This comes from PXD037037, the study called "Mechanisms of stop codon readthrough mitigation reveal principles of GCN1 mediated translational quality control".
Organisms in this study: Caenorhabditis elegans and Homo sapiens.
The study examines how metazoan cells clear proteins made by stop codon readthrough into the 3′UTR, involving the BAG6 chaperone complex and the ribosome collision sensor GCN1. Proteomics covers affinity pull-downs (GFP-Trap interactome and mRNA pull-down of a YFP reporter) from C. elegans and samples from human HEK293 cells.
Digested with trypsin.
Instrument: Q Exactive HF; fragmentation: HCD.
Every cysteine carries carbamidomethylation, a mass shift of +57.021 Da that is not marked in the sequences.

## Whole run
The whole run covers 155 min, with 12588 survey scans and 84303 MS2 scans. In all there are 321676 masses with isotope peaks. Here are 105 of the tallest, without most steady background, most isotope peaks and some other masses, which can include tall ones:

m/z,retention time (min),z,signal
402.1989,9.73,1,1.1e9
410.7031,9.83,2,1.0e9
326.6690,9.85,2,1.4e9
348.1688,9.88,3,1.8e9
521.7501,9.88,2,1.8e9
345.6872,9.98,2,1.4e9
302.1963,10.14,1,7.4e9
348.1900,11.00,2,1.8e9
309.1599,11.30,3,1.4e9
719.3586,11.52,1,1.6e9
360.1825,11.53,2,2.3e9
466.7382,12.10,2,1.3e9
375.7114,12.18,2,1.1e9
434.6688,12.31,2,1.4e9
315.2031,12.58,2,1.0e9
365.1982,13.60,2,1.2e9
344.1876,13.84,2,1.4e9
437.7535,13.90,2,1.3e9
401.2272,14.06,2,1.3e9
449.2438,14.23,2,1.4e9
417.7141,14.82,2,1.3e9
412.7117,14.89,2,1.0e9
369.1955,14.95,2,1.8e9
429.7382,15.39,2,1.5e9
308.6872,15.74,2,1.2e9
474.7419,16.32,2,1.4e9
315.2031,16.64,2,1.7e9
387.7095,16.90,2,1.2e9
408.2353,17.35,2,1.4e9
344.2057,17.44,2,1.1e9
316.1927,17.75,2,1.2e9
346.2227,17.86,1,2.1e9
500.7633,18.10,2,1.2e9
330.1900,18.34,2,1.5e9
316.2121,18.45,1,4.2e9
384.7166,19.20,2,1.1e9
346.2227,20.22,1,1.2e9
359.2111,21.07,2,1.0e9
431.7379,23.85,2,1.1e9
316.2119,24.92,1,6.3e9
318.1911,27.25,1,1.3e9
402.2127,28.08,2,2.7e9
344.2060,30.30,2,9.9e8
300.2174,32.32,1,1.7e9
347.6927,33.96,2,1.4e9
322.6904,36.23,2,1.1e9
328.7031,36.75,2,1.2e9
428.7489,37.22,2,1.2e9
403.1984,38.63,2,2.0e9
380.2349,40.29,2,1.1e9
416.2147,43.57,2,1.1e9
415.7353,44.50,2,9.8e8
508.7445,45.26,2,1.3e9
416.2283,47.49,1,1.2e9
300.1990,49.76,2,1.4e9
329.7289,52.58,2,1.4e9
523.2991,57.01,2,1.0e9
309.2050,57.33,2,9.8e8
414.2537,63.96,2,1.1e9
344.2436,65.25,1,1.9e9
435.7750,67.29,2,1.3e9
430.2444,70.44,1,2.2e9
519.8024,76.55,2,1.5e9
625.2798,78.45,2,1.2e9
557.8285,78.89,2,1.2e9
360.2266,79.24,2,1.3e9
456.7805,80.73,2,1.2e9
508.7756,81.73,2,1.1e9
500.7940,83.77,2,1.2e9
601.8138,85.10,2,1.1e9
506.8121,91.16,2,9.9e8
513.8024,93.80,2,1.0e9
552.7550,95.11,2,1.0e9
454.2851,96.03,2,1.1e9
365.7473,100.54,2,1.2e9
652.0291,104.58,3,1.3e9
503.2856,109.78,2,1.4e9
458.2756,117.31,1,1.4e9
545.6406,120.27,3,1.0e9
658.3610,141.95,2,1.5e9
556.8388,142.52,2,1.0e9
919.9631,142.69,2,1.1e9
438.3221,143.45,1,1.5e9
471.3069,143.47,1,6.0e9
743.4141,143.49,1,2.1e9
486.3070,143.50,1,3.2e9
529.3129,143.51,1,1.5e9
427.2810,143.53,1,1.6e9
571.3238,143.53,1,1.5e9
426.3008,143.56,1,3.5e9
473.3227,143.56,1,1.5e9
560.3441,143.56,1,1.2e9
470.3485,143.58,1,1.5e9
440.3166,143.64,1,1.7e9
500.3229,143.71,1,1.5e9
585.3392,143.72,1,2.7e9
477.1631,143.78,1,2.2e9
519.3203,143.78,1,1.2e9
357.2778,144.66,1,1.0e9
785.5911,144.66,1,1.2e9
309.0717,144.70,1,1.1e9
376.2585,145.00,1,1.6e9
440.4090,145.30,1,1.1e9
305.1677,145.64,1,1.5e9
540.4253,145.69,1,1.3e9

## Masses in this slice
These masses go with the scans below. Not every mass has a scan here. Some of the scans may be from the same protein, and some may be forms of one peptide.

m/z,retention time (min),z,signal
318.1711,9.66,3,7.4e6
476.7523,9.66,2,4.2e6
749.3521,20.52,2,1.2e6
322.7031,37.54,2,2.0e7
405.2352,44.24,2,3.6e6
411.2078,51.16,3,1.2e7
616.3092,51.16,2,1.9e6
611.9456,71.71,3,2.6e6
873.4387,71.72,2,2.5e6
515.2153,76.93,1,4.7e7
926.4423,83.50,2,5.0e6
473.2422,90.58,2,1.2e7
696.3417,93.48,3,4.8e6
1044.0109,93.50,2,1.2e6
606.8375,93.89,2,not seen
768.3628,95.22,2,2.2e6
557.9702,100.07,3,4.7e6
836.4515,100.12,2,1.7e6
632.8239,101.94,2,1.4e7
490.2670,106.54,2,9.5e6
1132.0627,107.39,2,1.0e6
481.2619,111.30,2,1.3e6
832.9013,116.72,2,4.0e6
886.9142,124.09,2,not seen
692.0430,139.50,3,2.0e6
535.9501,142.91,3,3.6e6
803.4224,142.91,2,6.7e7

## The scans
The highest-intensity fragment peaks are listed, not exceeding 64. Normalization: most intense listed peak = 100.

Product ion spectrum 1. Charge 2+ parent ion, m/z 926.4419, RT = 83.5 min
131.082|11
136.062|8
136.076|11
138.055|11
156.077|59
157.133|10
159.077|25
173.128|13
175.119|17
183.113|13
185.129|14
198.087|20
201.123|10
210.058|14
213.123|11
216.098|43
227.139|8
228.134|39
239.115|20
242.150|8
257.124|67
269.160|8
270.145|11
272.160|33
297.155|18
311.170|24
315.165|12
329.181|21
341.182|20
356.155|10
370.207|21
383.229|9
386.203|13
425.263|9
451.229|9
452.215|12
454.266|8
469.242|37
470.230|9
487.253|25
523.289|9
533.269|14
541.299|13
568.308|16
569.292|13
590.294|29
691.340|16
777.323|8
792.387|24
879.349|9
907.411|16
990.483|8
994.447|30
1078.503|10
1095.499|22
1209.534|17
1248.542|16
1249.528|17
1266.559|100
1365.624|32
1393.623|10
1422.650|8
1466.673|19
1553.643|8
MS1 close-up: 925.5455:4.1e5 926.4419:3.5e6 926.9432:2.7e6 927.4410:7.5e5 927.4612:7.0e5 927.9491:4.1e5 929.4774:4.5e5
Matched peaks:
y1	156.077
y2	257.124
y3	370.207
y4	533.269
y5	590.294
y6	691.340
y7	792.387
y8	907.411
y9	994.447
y10	1095.499
y11	1209.534
y12	1266.559
y13	1365.624
y14	1466.673
b2	159.077
b3	272.160
b4	386.203
b5	487.253
y2-H2O	239.115
y12-H2O	1248.542
y12-NH3	1249.528
b5-H2O	469.242
b5-NH3	470.230
b6-H2O	568.308
b6-NH3	569.292
a2	131.082
int. AL-CO	157.133
int. TV-CO	173.128
int. TV-H2O	183.113
int. AL	185.129
int. NT-H2O	198.087
int. TV	201.123
int. NT	216.098
int. LN	228.134
int. NTV-H2O	297.155
int. LNT-H2O	311.170
int. NTV	315.165
int. LNT	329.181
immonium Y	136.076
Matches:
1. SALNTVGNTSDTTGYITH	0.99

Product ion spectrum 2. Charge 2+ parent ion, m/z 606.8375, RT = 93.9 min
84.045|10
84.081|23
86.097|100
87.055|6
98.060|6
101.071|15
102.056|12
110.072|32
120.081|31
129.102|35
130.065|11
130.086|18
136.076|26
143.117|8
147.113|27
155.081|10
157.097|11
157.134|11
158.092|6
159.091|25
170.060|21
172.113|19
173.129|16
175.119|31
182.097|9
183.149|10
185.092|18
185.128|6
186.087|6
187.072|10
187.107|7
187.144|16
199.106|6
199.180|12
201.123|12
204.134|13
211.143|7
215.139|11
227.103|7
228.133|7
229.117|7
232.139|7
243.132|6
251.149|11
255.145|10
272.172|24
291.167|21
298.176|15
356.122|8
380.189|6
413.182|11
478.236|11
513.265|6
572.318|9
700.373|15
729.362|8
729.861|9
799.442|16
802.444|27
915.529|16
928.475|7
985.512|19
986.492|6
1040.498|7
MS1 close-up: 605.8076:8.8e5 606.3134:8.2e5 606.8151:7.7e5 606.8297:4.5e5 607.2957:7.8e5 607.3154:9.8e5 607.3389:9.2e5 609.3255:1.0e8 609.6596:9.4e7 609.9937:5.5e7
Matched peaks: no ion series assigned
Matches: unknown

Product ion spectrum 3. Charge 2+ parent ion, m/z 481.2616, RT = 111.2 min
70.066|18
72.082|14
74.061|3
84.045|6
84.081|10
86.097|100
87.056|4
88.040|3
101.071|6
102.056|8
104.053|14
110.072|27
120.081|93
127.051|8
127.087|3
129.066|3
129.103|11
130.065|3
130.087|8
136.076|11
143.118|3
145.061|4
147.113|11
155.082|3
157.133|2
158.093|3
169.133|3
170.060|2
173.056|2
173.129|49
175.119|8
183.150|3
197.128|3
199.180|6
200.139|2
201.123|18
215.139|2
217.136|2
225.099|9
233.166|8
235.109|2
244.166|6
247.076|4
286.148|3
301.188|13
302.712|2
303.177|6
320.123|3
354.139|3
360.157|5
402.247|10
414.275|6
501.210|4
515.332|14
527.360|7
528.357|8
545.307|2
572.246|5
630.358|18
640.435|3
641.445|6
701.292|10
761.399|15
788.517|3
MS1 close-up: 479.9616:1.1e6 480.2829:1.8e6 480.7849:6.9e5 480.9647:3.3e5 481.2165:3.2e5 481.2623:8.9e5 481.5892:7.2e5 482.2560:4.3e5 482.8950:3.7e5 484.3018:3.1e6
Matched peaks:
y1	175.119
y3	303.177
y4	402.247
y5	515.332
y6	630.358
y7	761.399
b2	201.123
y1-NH3	158.093
y3-NH3	286.148
a2	173.129
int. AG-CO	101.071
int. AG	129.066
int. MD	247.076
int. LMD	360.157
immonium V	72.082
immonium L/I	86.097
immonium D	88.040
immonium M	104.053
Matches:
1. SLMDIVAGR	0.99
Probable co-eluting peptide: GDFILIGPK (2+, m/z 480.28): y1 147.113, b2 173.056, y2 244.166, y3 301.188, b3 320.123, y4 414.275, y6 640.435

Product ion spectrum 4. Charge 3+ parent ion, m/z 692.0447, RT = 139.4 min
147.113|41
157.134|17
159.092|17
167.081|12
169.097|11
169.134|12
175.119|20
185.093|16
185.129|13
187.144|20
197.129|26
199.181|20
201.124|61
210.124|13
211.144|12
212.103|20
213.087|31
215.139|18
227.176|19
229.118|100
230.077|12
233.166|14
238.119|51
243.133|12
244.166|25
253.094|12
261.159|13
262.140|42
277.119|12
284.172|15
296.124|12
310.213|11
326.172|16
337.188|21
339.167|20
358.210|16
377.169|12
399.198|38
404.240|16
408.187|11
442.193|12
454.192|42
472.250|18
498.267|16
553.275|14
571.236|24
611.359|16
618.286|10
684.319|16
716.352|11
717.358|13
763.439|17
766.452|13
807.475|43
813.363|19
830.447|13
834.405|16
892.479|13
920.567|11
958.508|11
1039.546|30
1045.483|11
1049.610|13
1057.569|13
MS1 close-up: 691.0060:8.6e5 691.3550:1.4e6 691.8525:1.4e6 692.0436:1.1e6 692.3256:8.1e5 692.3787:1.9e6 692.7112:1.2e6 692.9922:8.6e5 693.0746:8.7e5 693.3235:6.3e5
Matched peaks:
y1	147.113
y2	262.140
y3	399.198
y4	498.267
y7	807.475
y7(2+)	404.240
y9	1049.610
b2	229.118
a2	201.124
int. LPV	310.213
int. PSEQ	442.193
int. PSEQE	571.236
int. PSEQEI	684.319
Matches:
1. VEIPSEQEIELPVIVHDK	0.99

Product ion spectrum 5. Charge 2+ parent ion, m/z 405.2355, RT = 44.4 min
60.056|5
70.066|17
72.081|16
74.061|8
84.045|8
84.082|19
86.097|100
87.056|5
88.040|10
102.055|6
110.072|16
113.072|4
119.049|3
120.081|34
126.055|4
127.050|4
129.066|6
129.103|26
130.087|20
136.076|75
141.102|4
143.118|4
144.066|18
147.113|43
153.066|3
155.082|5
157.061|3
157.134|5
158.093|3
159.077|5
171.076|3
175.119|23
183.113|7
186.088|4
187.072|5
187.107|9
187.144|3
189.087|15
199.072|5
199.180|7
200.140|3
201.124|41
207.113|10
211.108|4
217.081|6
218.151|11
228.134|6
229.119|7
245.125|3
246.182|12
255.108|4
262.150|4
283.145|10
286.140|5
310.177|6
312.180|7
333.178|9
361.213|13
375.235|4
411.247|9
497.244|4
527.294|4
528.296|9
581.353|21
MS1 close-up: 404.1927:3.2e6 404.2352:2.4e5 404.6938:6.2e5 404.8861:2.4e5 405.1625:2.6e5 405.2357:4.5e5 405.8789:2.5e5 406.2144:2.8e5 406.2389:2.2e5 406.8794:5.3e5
Matched peaks:
y1	175.119
y2	312.180
y3	411.247
y5	581.353
b2	229.119
b3	286.140
y1-NH3	158.093
b2-H2O	211.108
a1	88.040
a2	201.124
immonium V	72.081
immonium L/I	86.097
immonium H	110.072
Matches:
1. DLGLVHR	0.35
2. DLGIVHR	0.35

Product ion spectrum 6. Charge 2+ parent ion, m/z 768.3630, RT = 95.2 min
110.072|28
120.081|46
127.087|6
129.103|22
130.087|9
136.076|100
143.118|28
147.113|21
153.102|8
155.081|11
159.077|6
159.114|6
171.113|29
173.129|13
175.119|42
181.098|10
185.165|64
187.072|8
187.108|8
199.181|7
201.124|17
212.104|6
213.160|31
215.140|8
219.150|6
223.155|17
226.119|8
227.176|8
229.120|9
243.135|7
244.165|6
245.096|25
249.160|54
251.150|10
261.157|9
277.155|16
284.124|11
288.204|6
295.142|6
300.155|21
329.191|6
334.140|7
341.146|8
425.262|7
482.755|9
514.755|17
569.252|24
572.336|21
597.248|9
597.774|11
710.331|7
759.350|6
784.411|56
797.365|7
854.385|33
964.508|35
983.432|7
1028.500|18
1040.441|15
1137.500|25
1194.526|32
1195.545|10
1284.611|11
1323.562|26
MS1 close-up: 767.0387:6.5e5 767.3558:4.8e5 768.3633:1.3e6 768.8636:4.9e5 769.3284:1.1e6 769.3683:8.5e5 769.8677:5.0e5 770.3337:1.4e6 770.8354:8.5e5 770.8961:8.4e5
Matched peaks:
y1	175.119
y4	597.248
y5	710.331
y6	797.365
y7	854.385
y8	983.432
y9	1040.441
y10	1137.500
y10(2+)	569.252
y11	1194.526
y11(2+)	597.774
y12	1323.562
b2	213.160
a2	185.165
prec-H2O(2+)	759.350
int. GPG	212.104
int. EGP	284.124
int. IEG	300.155
int. EGPG	341.146
immonium F	120.081
Matches:
1. VIEGPGEGSLCFDR	0.99

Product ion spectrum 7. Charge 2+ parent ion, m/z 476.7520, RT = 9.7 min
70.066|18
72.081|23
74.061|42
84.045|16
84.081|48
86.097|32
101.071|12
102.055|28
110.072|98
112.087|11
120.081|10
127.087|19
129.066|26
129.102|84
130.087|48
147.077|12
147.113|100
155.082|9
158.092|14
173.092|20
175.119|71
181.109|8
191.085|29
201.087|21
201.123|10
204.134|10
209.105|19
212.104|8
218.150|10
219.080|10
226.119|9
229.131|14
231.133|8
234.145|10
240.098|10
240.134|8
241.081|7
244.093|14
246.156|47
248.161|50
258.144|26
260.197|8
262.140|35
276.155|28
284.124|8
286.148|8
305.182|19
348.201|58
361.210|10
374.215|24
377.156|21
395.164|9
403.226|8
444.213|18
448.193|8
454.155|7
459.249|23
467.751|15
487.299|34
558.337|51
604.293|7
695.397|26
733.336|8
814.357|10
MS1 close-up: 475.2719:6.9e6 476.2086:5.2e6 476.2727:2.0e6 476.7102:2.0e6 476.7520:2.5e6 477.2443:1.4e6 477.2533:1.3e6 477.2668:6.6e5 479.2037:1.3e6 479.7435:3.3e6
Matched peaks:
y1	175.119
y3	374.215
y4	487.299
y5	558.337
y6	695.397
y6(2+)	348.201
b3	395.164
y1-NH3	158.092
y2-NH3	286.148
b2-H2O	240.098
b2-NH3	241.081
b3-H2O	377.156
b4-H2O	448.193
a1	102.055
prec-H2O(2+)	467.751
immonium E-H2O	84.045
immonium L/I	86.097
immonium Q	101.071
immonium H	110.072
immonium R-NH3	112.087
Matches:
1. EQHALAQR	0.99

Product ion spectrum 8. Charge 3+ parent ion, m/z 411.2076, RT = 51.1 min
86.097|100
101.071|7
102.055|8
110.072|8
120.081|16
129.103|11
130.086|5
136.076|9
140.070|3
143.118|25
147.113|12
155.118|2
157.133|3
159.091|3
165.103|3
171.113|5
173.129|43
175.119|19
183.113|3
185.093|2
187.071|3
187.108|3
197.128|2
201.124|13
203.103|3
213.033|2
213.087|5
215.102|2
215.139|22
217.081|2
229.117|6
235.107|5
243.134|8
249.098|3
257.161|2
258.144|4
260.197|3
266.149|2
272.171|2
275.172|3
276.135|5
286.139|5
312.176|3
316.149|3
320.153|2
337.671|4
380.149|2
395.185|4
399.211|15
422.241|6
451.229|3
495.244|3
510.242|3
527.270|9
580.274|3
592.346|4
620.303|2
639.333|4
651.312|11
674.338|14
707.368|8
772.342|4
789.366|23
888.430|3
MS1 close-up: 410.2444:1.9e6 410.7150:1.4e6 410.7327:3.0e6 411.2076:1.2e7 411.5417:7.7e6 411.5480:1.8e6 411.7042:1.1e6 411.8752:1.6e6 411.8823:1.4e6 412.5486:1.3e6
Matched peaks:
y1	175.119
y2	312.176
y3	399.211
y4	527.270
y5	674.338
y5(2+)	337.671
y6	789.366
y6(2+)	395.185
y7	888.430
y8(2+)	495.244
b2	243.134
y4-NH3	510.242
y6-NH3	772.342
a2	215.139
int. TV-CO	173.129
int. TV-H2O	183.113
int. VD-CO	187.108
int. TV	201.124
int. VD	215.102
int. FQ	276.135
int. TVD	316.149
immonium L/I	86.097
immonium Q	101.071
immonium E	102.055
immonium H	110.072
immonium F	120.081
Matches:
1. LETVDFQSHR	0.99

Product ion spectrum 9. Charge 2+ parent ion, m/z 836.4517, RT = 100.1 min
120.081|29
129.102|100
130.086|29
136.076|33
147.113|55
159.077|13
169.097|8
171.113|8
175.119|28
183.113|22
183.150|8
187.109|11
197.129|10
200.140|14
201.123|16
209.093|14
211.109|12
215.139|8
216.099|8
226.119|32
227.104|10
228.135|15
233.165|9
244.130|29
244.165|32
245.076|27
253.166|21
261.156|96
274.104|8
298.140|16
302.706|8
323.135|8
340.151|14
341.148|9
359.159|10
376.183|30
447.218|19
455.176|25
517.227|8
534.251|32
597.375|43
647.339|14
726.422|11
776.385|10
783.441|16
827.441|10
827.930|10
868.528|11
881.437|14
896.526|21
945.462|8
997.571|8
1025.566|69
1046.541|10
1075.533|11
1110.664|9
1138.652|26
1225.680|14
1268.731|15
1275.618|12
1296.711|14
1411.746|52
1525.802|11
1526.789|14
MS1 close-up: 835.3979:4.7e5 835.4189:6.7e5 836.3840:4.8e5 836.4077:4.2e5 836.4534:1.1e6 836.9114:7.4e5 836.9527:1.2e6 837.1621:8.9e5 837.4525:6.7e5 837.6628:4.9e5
Matched peaks:
y1	147.113
y2	261.156
y3	376.183
y4	447.218
y5	534.251
y6	647.339
y7	776.385
y10	1075.533
b5	597.375
b6	726.422
b7	783.441
b8	896.526
b9	1025.566
b10	1138.652
b11	1225.680
b12	1296.711
b13	1411.746
b14	1525.802
y1-H2O	129.102
y1-NH3	130.086
y2-NH3	244.130
y3-NH3	359.159
y5-NH3	517.227
b2-NH3	253.166
a8	868.528
a9	997.571
a12	1268.731
prec-H2O(2+)	827.441
prec-NH3(2+)	827.930
int. SA	159.077
int. GL	171.113
int. IS-H2O	183.113
int. IS	201.123
int. DE	245.076
int. SAD	274.104
Matches:
1. IRVLDEGLEISADNK	0.99

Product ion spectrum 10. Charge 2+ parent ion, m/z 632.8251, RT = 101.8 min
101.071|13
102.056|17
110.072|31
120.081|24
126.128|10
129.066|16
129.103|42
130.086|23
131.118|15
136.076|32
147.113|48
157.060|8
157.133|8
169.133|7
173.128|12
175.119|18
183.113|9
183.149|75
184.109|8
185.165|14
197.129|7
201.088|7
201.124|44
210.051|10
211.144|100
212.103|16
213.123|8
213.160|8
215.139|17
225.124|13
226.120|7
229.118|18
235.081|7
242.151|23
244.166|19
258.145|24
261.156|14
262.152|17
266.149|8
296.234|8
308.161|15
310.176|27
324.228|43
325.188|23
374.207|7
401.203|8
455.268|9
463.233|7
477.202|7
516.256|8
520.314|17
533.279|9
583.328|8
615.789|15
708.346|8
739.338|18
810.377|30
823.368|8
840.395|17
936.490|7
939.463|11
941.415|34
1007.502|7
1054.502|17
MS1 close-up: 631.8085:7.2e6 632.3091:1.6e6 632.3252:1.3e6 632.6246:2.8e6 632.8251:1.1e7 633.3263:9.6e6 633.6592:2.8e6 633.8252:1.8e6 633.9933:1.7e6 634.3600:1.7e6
Matched peaks:
y1	147.113
y2	261.156
y4	463.233
y7	840.395
y8	939.463
b2	212.103
b3	325.188
y1-H2O	129.103
y1-NH3	130.086
y7-NH3	823.368
b3-NH3	308.161
a2	184.109
immonium E	102.056
immonium F	120.081
Matches:
1. NPLVFTEAMNK at M+1	0.99

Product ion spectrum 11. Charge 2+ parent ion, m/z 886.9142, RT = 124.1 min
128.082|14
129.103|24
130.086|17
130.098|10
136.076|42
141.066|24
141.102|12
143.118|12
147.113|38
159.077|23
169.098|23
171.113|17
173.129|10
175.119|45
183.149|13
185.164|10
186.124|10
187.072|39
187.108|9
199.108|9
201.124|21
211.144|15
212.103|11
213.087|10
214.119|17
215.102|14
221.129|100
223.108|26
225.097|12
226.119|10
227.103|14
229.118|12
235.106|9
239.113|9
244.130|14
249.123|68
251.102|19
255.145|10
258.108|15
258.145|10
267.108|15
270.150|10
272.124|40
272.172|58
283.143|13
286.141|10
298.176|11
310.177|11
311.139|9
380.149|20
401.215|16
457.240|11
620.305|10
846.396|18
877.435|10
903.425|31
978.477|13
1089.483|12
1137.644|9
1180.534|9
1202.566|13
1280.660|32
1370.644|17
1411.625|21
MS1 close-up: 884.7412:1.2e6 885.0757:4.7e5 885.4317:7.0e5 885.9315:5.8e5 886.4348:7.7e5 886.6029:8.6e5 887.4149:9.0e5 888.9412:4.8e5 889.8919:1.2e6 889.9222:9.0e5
Matched peaks:
y1	147.113
y2	310.177
y3	457.240
y4	620.305
y6	846.396
y7	903.425
y9	1180.534
y12	1411.625
b2	249.123
y1-H2O	129.103
y1-NH3	130.086
b4-H2O	401.215
a2	221.129
int. IGS	258.145
immonium Y	136.076
Matches:
1. TFIGSSNYGPEYFYK	0.99

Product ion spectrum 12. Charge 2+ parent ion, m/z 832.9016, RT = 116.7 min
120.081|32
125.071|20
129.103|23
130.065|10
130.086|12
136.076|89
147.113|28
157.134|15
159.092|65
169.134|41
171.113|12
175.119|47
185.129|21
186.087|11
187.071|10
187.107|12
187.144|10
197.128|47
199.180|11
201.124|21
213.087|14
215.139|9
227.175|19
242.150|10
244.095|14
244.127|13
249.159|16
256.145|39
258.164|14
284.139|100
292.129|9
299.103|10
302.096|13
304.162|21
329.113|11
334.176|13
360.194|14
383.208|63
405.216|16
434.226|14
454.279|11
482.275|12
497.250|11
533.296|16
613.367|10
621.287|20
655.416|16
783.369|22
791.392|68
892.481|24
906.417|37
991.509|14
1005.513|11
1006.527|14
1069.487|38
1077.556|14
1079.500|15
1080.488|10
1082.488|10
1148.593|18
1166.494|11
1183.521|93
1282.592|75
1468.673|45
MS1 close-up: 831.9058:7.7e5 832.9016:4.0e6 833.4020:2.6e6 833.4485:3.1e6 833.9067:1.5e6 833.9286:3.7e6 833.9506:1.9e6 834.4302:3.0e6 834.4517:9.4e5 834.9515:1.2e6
Matched peaks:
y1	175.119
y2	304.162
y5	621.287
y7	791.392
y8	906.417
y9	1069.487
y10	1183.521
y11	1282.592
y12	1468.673
y13(2+)	783.369
b2	197.128
b3	383.208
b4	482.275
y10-NH3	1166.494
a2	169.134
a4	454.279
int. GL	171.113
int. LT-CO	187.144
int. LT	215.139
int. PW-CO	256.145
int. PW	284.139
int. PWVN	497.250
immonium Y	136.076
immonium W	159.092
Matches:
1. VPWVNYDGLTSEER	0.99
Probable co-eluting peptide: LAYGIAANPYVVAESK (2+, m/z 833.45): y1 147.113, b2 185.129, b4 405.216, y4 434.226, y5 533.296, y8 892.481, y9 1006.527, y10 1077.556, y11 1148.593

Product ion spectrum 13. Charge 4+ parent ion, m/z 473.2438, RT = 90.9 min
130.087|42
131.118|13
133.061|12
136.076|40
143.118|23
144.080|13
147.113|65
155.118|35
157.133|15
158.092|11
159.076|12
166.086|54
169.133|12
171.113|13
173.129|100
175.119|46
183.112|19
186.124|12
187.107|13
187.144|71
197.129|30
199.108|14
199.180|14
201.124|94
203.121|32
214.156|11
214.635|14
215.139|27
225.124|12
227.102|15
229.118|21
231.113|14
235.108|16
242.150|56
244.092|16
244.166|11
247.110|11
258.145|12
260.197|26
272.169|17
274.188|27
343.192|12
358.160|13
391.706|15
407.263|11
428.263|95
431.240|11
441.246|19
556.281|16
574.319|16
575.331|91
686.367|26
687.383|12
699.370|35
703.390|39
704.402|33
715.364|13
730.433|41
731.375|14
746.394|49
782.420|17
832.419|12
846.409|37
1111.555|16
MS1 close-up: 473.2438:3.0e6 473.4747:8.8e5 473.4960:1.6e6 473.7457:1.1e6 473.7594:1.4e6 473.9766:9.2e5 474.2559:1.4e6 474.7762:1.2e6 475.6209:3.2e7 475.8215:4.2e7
Matched peaks:
y1	147.113
y3	431.240
y10	1111.555
y10(2+)	556.281
y1-NH3	130.087
a2	235.108
Matches:
1. FDQLFKPESGPVNHFK	0.60

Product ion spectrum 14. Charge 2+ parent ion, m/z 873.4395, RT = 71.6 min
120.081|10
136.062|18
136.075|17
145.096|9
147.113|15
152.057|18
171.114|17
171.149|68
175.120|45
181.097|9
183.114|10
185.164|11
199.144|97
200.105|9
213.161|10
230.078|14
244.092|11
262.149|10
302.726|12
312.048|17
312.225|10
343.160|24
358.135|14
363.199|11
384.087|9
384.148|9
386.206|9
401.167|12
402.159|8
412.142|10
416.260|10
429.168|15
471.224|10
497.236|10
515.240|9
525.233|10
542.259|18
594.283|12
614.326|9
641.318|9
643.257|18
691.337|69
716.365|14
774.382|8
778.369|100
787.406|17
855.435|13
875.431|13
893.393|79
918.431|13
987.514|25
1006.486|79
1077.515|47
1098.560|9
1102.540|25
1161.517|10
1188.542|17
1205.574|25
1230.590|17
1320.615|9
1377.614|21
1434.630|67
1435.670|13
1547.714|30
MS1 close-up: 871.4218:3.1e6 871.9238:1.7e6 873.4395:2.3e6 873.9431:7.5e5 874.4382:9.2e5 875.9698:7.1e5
Matched peaks:
y1	175.120
y2	262.149
y3	363.199
y6	594.283
y7	691.337
y8	778.369
y9	893.393
y10	1006.486
y11	1077.515
y12	1205.574
y13	1320.615
y14	1377.614
y15	1434.630
y16	1547.714
y16(2+)	774.382
b2	199.144
b3	312.225
y12-NH3	1188.542
a2	171.149
int. IG	171.114
int. VI-CO	185.164
int. QA	200.105
int. VI	213.161
int. GGD	230.078
int. DQ	244.092
int. IGGD	343.160
int. GGDQ	358.135
Matches:
1. VVIGGDQALDSPSGSTSR	0.99

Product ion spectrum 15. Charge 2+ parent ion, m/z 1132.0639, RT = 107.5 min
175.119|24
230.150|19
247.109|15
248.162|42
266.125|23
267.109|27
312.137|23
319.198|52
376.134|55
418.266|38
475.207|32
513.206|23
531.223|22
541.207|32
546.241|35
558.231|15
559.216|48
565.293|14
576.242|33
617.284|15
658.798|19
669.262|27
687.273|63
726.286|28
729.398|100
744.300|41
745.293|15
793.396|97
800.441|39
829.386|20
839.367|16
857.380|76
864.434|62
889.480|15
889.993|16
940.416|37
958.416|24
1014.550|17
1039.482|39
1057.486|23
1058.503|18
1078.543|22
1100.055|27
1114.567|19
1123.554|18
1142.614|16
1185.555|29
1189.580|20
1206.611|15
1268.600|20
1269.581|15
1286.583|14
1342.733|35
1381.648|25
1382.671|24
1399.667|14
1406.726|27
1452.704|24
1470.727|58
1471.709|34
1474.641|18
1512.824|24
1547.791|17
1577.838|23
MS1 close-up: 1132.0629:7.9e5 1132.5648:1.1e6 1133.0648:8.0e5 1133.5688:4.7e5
Matched peaks:
y2	248.162
y3	319.198
y4	418.266
y5	565.293
y7	793.396
y8	864.434
y10	1078.543
y11	1206.611
y13	1406.726
b4	559.216
b5	687.273
b6	744.300
b7	857.380
b8	958.416
b9	1057.486
b10	1185.555
b11	1286.583
b12	1399.667
b13	1470.727
y2-H2O	230.150
y7-CH4SO	729.398
y11-NH3	1189.580
y13-CH4SO	1342.733
b4-H2O	541.207
b5-H2O	669.262
b6-H2O	726.286
b7-H2O	839.367
b8-H2O	940.416
b9-H2O	1039.482
b11-H2O	1268.600
b11-NH3	1269.581
b12-H2O	1381.648
b12-NH3	1382.671
b13-H2O	1452.704
a4	531.223
a7	829.386
prec-CH4SO(2+)	1100.055
prec-NH3(2+)	1123.554
int. M(ox)V	247.109
int. HQ	266.125
int. EH	267.109
int. PMM(ox)	376.134
int. PMM(ox)V	475.207
int. PMM(ox)VA	546.241
int. YEHQ	558.231
Matches:
1. EYEHQGITVQTIAPMM(ox)VATK	0.75
2. EYEHQGITVQTIAPM(ox)MVATK	0.25

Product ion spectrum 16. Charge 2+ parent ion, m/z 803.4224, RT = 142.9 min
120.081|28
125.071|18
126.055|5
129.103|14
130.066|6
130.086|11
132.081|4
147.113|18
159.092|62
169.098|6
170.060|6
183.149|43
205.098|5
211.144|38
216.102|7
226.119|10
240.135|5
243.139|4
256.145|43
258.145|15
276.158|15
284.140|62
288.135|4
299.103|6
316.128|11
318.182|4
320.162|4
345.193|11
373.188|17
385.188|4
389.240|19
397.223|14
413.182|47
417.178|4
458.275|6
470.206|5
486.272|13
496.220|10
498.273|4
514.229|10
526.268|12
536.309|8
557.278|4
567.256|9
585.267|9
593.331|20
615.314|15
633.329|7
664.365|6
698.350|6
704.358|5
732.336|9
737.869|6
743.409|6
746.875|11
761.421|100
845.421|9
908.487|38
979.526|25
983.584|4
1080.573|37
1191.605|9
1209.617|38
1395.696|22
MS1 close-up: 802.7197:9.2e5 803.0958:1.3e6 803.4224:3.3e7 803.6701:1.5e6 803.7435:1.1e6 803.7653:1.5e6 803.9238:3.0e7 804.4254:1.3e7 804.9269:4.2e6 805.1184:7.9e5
Matched peaks:
y1	147.113
y2	276.158
y3	389.240
y4	536.309
y5	593.331
y6	664.365
y7	761.421
y8	908.487
y9	979.526
y10	1080.573
y11	1209.617
y12	1395.696
y13(2+)	746.875
b2	211.144
b3	397.223
b4	526.268
b6	698.350
b7	845.421
y1-H2O	129.103
y1-NH3	130.086
y2-H2O	258.145
y7-H2O	743.409
y11-H2O	1191.605
y13-H2O(2+)	737.869
a2	183.149
a4	498.273
int. PA	169.098
int. GF	205.098
int. PAG	226.119
int. PW-CO	256.145
int. PW	284.140
int. WE-CO	288.135
int. WE	316.128
int. GFL	318.182
int. TAF	320.162
int. FPAG	373.188
int. PWE	413.182
int. WET	417.178
int. PAGFL	486.272
int. PWET	514.229
int. PWETA	585.267
int. PAGFLE	615.314
int. PWETAF	732.336
immonium F	120.081
immonium W	159.092
Matches:
1. LPWETAFPAGFLEK	0.99

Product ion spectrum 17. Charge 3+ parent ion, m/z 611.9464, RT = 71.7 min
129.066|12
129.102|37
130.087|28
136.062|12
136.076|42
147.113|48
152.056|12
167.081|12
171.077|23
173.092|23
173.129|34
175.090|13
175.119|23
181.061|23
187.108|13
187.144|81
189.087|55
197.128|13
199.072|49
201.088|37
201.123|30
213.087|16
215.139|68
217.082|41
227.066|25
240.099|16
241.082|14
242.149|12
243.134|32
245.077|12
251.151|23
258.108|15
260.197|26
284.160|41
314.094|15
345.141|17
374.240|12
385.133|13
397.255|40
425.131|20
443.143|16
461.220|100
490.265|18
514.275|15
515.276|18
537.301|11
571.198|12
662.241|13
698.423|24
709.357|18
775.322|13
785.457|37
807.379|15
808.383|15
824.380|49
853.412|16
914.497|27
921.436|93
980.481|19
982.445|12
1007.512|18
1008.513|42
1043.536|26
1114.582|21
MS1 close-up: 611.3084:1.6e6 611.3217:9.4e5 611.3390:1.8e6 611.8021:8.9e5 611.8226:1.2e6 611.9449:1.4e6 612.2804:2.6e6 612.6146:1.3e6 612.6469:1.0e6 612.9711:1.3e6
Matched peaks:
y1	147.113
y2	260.197
y3	397.255
y6	698.423
y7	785.457
y8	914.497
y9	1043.536
y10	1114.582
b2	245.077
y1-H2O	129.102
y1-NH3	130.087
b2-H2O	227.066
b3-H2O	314.094
b4-H2O	443.143
b5-H2O	571.198
a2	217.082
int. SEQ	345.141
Matches:
1. EDSEQMAEESSTLHLK	0.99

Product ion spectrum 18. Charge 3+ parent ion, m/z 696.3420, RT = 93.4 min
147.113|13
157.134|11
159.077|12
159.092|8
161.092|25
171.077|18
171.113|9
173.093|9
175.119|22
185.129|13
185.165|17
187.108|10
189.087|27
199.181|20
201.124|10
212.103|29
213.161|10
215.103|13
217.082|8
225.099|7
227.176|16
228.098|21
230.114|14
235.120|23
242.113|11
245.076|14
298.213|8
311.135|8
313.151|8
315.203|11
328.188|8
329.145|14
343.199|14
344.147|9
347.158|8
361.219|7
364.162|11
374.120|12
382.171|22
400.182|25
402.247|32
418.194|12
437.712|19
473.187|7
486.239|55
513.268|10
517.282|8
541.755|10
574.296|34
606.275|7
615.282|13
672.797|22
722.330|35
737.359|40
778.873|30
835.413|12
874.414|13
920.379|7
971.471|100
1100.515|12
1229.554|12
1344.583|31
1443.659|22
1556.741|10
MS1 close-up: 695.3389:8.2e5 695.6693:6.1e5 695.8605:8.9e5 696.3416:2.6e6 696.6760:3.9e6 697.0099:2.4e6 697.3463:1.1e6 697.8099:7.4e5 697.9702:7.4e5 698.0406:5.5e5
Matched peaks:
y1	175.119
y3	402.247
y5	574.296
y6	737.359
y7	874.414
y7(2+)	437.712
y8	971.471
y8(2+)	486.239
y9	1100.515
y10	1229.554
y10(2+)	615.282
y11	1344.583
y11(2+)	672.797
y12	1443.659
y12(2+)	722.330
y13	1556.741
y13(2+)	778.873
y14(2+)	835.413
b2	189.087
b4	347.158
b5	418.194
y9-H2O(2+)	541.755
y10-H2O(2+)	606.275
b2-H2O	171.077
b3-H2O	228.098
b4-H2O	329.145
b5-H2O	400.182
b6-H2O	513.268
a2	161.092
int. AI-CO	157.134
int. TG	159.077
int. TA	173.093
int. AI	185.129
int. IV-CO	185.165
int. VD-CO	187.108
int. II-CO	199.181
int. GTA-H2O	212.103
int. IV	213.161
int. VD	215.103
int. DE-CO	217.082
int. II	227.176
int. GTA	230.114
int. PH	235.120
int. DE	245.076
int. AII	298.213
int. IVD	328.188
int. GTAI	343.199
int. VDE	344.147
int. EPH	364.162
int. DEE	374.120
int. VDEE	473.187
Matches:
1. STGTAIIVDEEPHYGDINR	0.99

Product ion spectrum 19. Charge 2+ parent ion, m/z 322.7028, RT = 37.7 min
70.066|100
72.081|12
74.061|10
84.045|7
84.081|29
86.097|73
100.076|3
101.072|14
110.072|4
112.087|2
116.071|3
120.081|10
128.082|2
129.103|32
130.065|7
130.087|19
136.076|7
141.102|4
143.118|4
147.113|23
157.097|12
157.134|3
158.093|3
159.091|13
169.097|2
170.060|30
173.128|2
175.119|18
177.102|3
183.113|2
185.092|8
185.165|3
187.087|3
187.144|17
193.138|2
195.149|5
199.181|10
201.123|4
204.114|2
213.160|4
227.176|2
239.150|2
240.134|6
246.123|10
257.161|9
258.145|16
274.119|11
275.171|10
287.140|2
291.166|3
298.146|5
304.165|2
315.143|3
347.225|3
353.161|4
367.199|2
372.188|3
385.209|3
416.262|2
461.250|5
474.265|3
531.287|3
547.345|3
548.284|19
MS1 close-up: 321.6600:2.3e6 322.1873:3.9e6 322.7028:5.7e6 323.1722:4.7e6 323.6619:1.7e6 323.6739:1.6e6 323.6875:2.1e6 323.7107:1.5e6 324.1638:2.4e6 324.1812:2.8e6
Matched peaks: no ion series assigned
Matches: no peptide assigned

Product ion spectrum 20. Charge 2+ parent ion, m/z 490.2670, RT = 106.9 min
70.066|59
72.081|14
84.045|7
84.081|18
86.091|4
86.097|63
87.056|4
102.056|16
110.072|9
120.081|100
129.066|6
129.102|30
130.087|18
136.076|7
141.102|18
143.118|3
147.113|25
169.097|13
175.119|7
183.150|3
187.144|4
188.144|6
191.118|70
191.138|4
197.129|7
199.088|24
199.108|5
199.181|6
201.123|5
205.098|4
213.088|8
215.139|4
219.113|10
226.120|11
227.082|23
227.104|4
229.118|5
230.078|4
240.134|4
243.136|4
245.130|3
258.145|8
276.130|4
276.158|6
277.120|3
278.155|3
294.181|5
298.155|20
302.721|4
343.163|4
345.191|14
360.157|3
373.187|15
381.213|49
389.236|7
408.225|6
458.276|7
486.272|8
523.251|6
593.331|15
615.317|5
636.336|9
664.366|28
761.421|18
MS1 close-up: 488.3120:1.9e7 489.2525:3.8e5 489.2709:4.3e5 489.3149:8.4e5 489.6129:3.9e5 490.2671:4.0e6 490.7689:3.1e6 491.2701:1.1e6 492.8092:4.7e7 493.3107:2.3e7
Relative to scan 16, the neutral mass is about 626.31 Da lighter. The peaks in common include scan 16's y1, y2, y3, y5, y6 and y7. Shifted by that mass: that scan's b7 to 219.113 (b2 here).
Matched peaks:
y1	147.113
y2	276.158
y3	389.236
y5	593.331
y6	664.366
y7	761.421
y7(2+)	381.213
b2	219.113
y1-H2O	129.102
y1-NH3	130.087
y2-H2O	258.145
b3-H2O	298.155
a2	191.118
int. AG	129.066
int. PA-CO	141.102
int. PA	169.097
int. GF	205.098
int. LE-CO	215.139
int. PAG	226.120
int. LE	243.136
int. FP	245.130
int. FPAG	373.187
int. PAGFL	486.272
int. PAGFLE	615.317
immonium P	70.066
immonium E-H2O	84.045
immonium K-NH3	84.081
immonium L/I	86.097
immonium E	102.056
immonium F	120.081
Matches:
1. AFPAGFLEK	0.99

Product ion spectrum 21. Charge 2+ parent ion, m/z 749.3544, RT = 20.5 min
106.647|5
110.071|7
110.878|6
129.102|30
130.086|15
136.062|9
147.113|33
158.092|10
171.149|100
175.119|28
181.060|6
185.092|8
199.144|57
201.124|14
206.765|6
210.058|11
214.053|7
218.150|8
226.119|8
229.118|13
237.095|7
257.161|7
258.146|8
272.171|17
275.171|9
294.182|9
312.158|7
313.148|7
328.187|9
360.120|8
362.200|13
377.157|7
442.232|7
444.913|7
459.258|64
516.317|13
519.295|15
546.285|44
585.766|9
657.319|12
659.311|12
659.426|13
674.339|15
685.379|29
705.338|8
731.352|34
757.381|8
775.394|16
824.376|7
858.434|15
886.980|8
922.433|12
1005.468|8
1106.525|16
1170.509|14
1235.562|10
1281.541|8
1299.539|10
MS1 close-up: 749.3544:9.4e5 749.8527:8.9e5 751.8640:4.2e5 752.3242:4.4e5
Matched peaks:
y1	147.113
y2	275.171
y3	362.200
y4	459.258
y5	546.285
y6	674.339
y7	775.394
y8	922.433
y10	1170.509
y10(2+)	585.766
y11	1299.539
b2	199.144
b3	328.187
y1-H2O	129.102
y1-NH3	130.086
y2-H2O	257.161
y2-NH3	258.146
y4-NH3	442.232
y6-NH3	657.319
y7-H2O	757.381
y8-CH4SO	858.434
y9-CH4SO	1005.468
y11-CH4SO	1235.562
y11-H2O	1281.541
b6-CH4SO	659.311
a2	171.149
int. SP	185.092
int. VE-CO	201.124
int. VE	229.118
int. QSP	313.148
Matches:
1. VVETM(ox)M(ox)TQSPSQK	0.99

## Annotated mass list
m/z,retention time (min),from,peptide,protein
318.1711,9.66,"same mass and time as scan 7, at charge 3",EQHALAQR,eel-1
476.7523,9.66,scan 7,EQHALAQR,eel-1
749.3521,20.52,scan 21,VVETM(ox)M(ox)TQSPSQK,eel-1
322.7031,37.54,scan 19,unlabelled,-
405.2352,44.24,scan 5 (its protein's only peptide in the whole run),DLGLVHR (only a guess),"CAMK1, if the peptide is right (rests on one peptide)"
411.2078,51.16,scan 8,LETVDFQSHR,PLD phosphodiesterase domain-containing protein (Q19056)
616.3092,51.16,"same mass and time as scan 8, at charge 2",LETVDFQSHR,PLD phosphodiesterase domain-containing protein (Q19056)
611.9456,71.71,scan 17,EDSEQMAEESSTLHLK,prp-17
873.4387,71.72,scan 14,VVIGGDQALDSPSGSTSR,a variant or close relative of mvk-1
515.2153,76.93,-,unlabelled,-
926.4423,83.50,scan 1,SALNTVGNTSDTTGYITH,let-767
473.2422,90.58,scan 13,FDQLFKPESGPVNHFK (uncertain),"prp-17, if the peptide is right"
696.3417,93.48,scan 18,STGTAIIVDEEPHYGDINR,PLD phosphodiesterase domain-containing protein (Q19056)
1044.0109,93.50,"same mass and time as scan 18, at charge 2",STGTAIIVDEEPHYGDINR,PLD phosphodiesterase domain-containing protein (Q19056)
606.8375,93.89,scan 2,unlabelled,-
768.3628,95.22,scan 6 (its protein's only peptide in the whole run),VIEGPGEGSLCFDR,acs-19 (rests on one peptide)
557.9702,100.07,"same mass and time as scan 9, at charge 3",IRVLDEGLEISADNK,lec-4
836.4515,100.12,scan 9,IRVLDEGLEISADNK,lec-4
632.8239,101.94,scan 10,NPLVFTEAMNK at M+1,eel-1
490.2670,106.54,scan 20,AFPAGFLEK,lec-4
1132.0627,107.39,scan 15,EYEHQGITVQTIAPMM(ox)VATK (site uncertain),let-767
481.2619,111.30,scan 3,SLMDIVAGR,eel-1
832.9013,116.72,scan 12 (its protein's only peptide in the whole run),VPWVNYDGLTSEER,60S ribosomal protein L23 (H2KZ52) (rests on one peptide)
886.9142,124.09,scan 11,TFIGSSNYGPEYFYK,PLD phosphodiesterase domain-containing protein (Q19056)
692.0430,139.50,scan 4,VEIPSEQEIELPVIVHDK,mvk-1
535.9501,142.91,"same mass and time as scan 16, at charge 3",LPWETAFPAGFLEK,lec-4
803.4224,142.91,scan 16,LPWETAFPAGFLEK,lec-4

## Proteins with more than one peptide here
- Scans 1 and 15: 2 peptides of Very-long-chain 3-oxooacyl-coA reductase let-767 (let-767, Q09517). These scans cover residues 219-238 and 258-275 of its 316 residues.
- Scans 3, 7, 10 and 21: 4 peptides of HECT-type E3 ubiquitin transferase (eel-1, U4PBY0). These scans cover residues 157-164, 901-913, 2003-2013 and 2319-2327 of its 4185 residues.
- Scans 4 and 14: 2 peptides of GHMP kinase C-terminal domain-containing protein (mvk-1, A0A8S4QB65) or of its close relatives.
- Scans 8, 11 and 18: 3 peptides of PLD phosphodiesterase domain-containing protein (CELE_E04F6.4, Q19056). These scans cover residues 376-385 and 525-558 of its 635 residues.
- Scans 9, 16 and 20: 3 peptides of Galectin (lec-4, Q18625). These scans cover residues 101-115 and 152-165 of its 283 residues.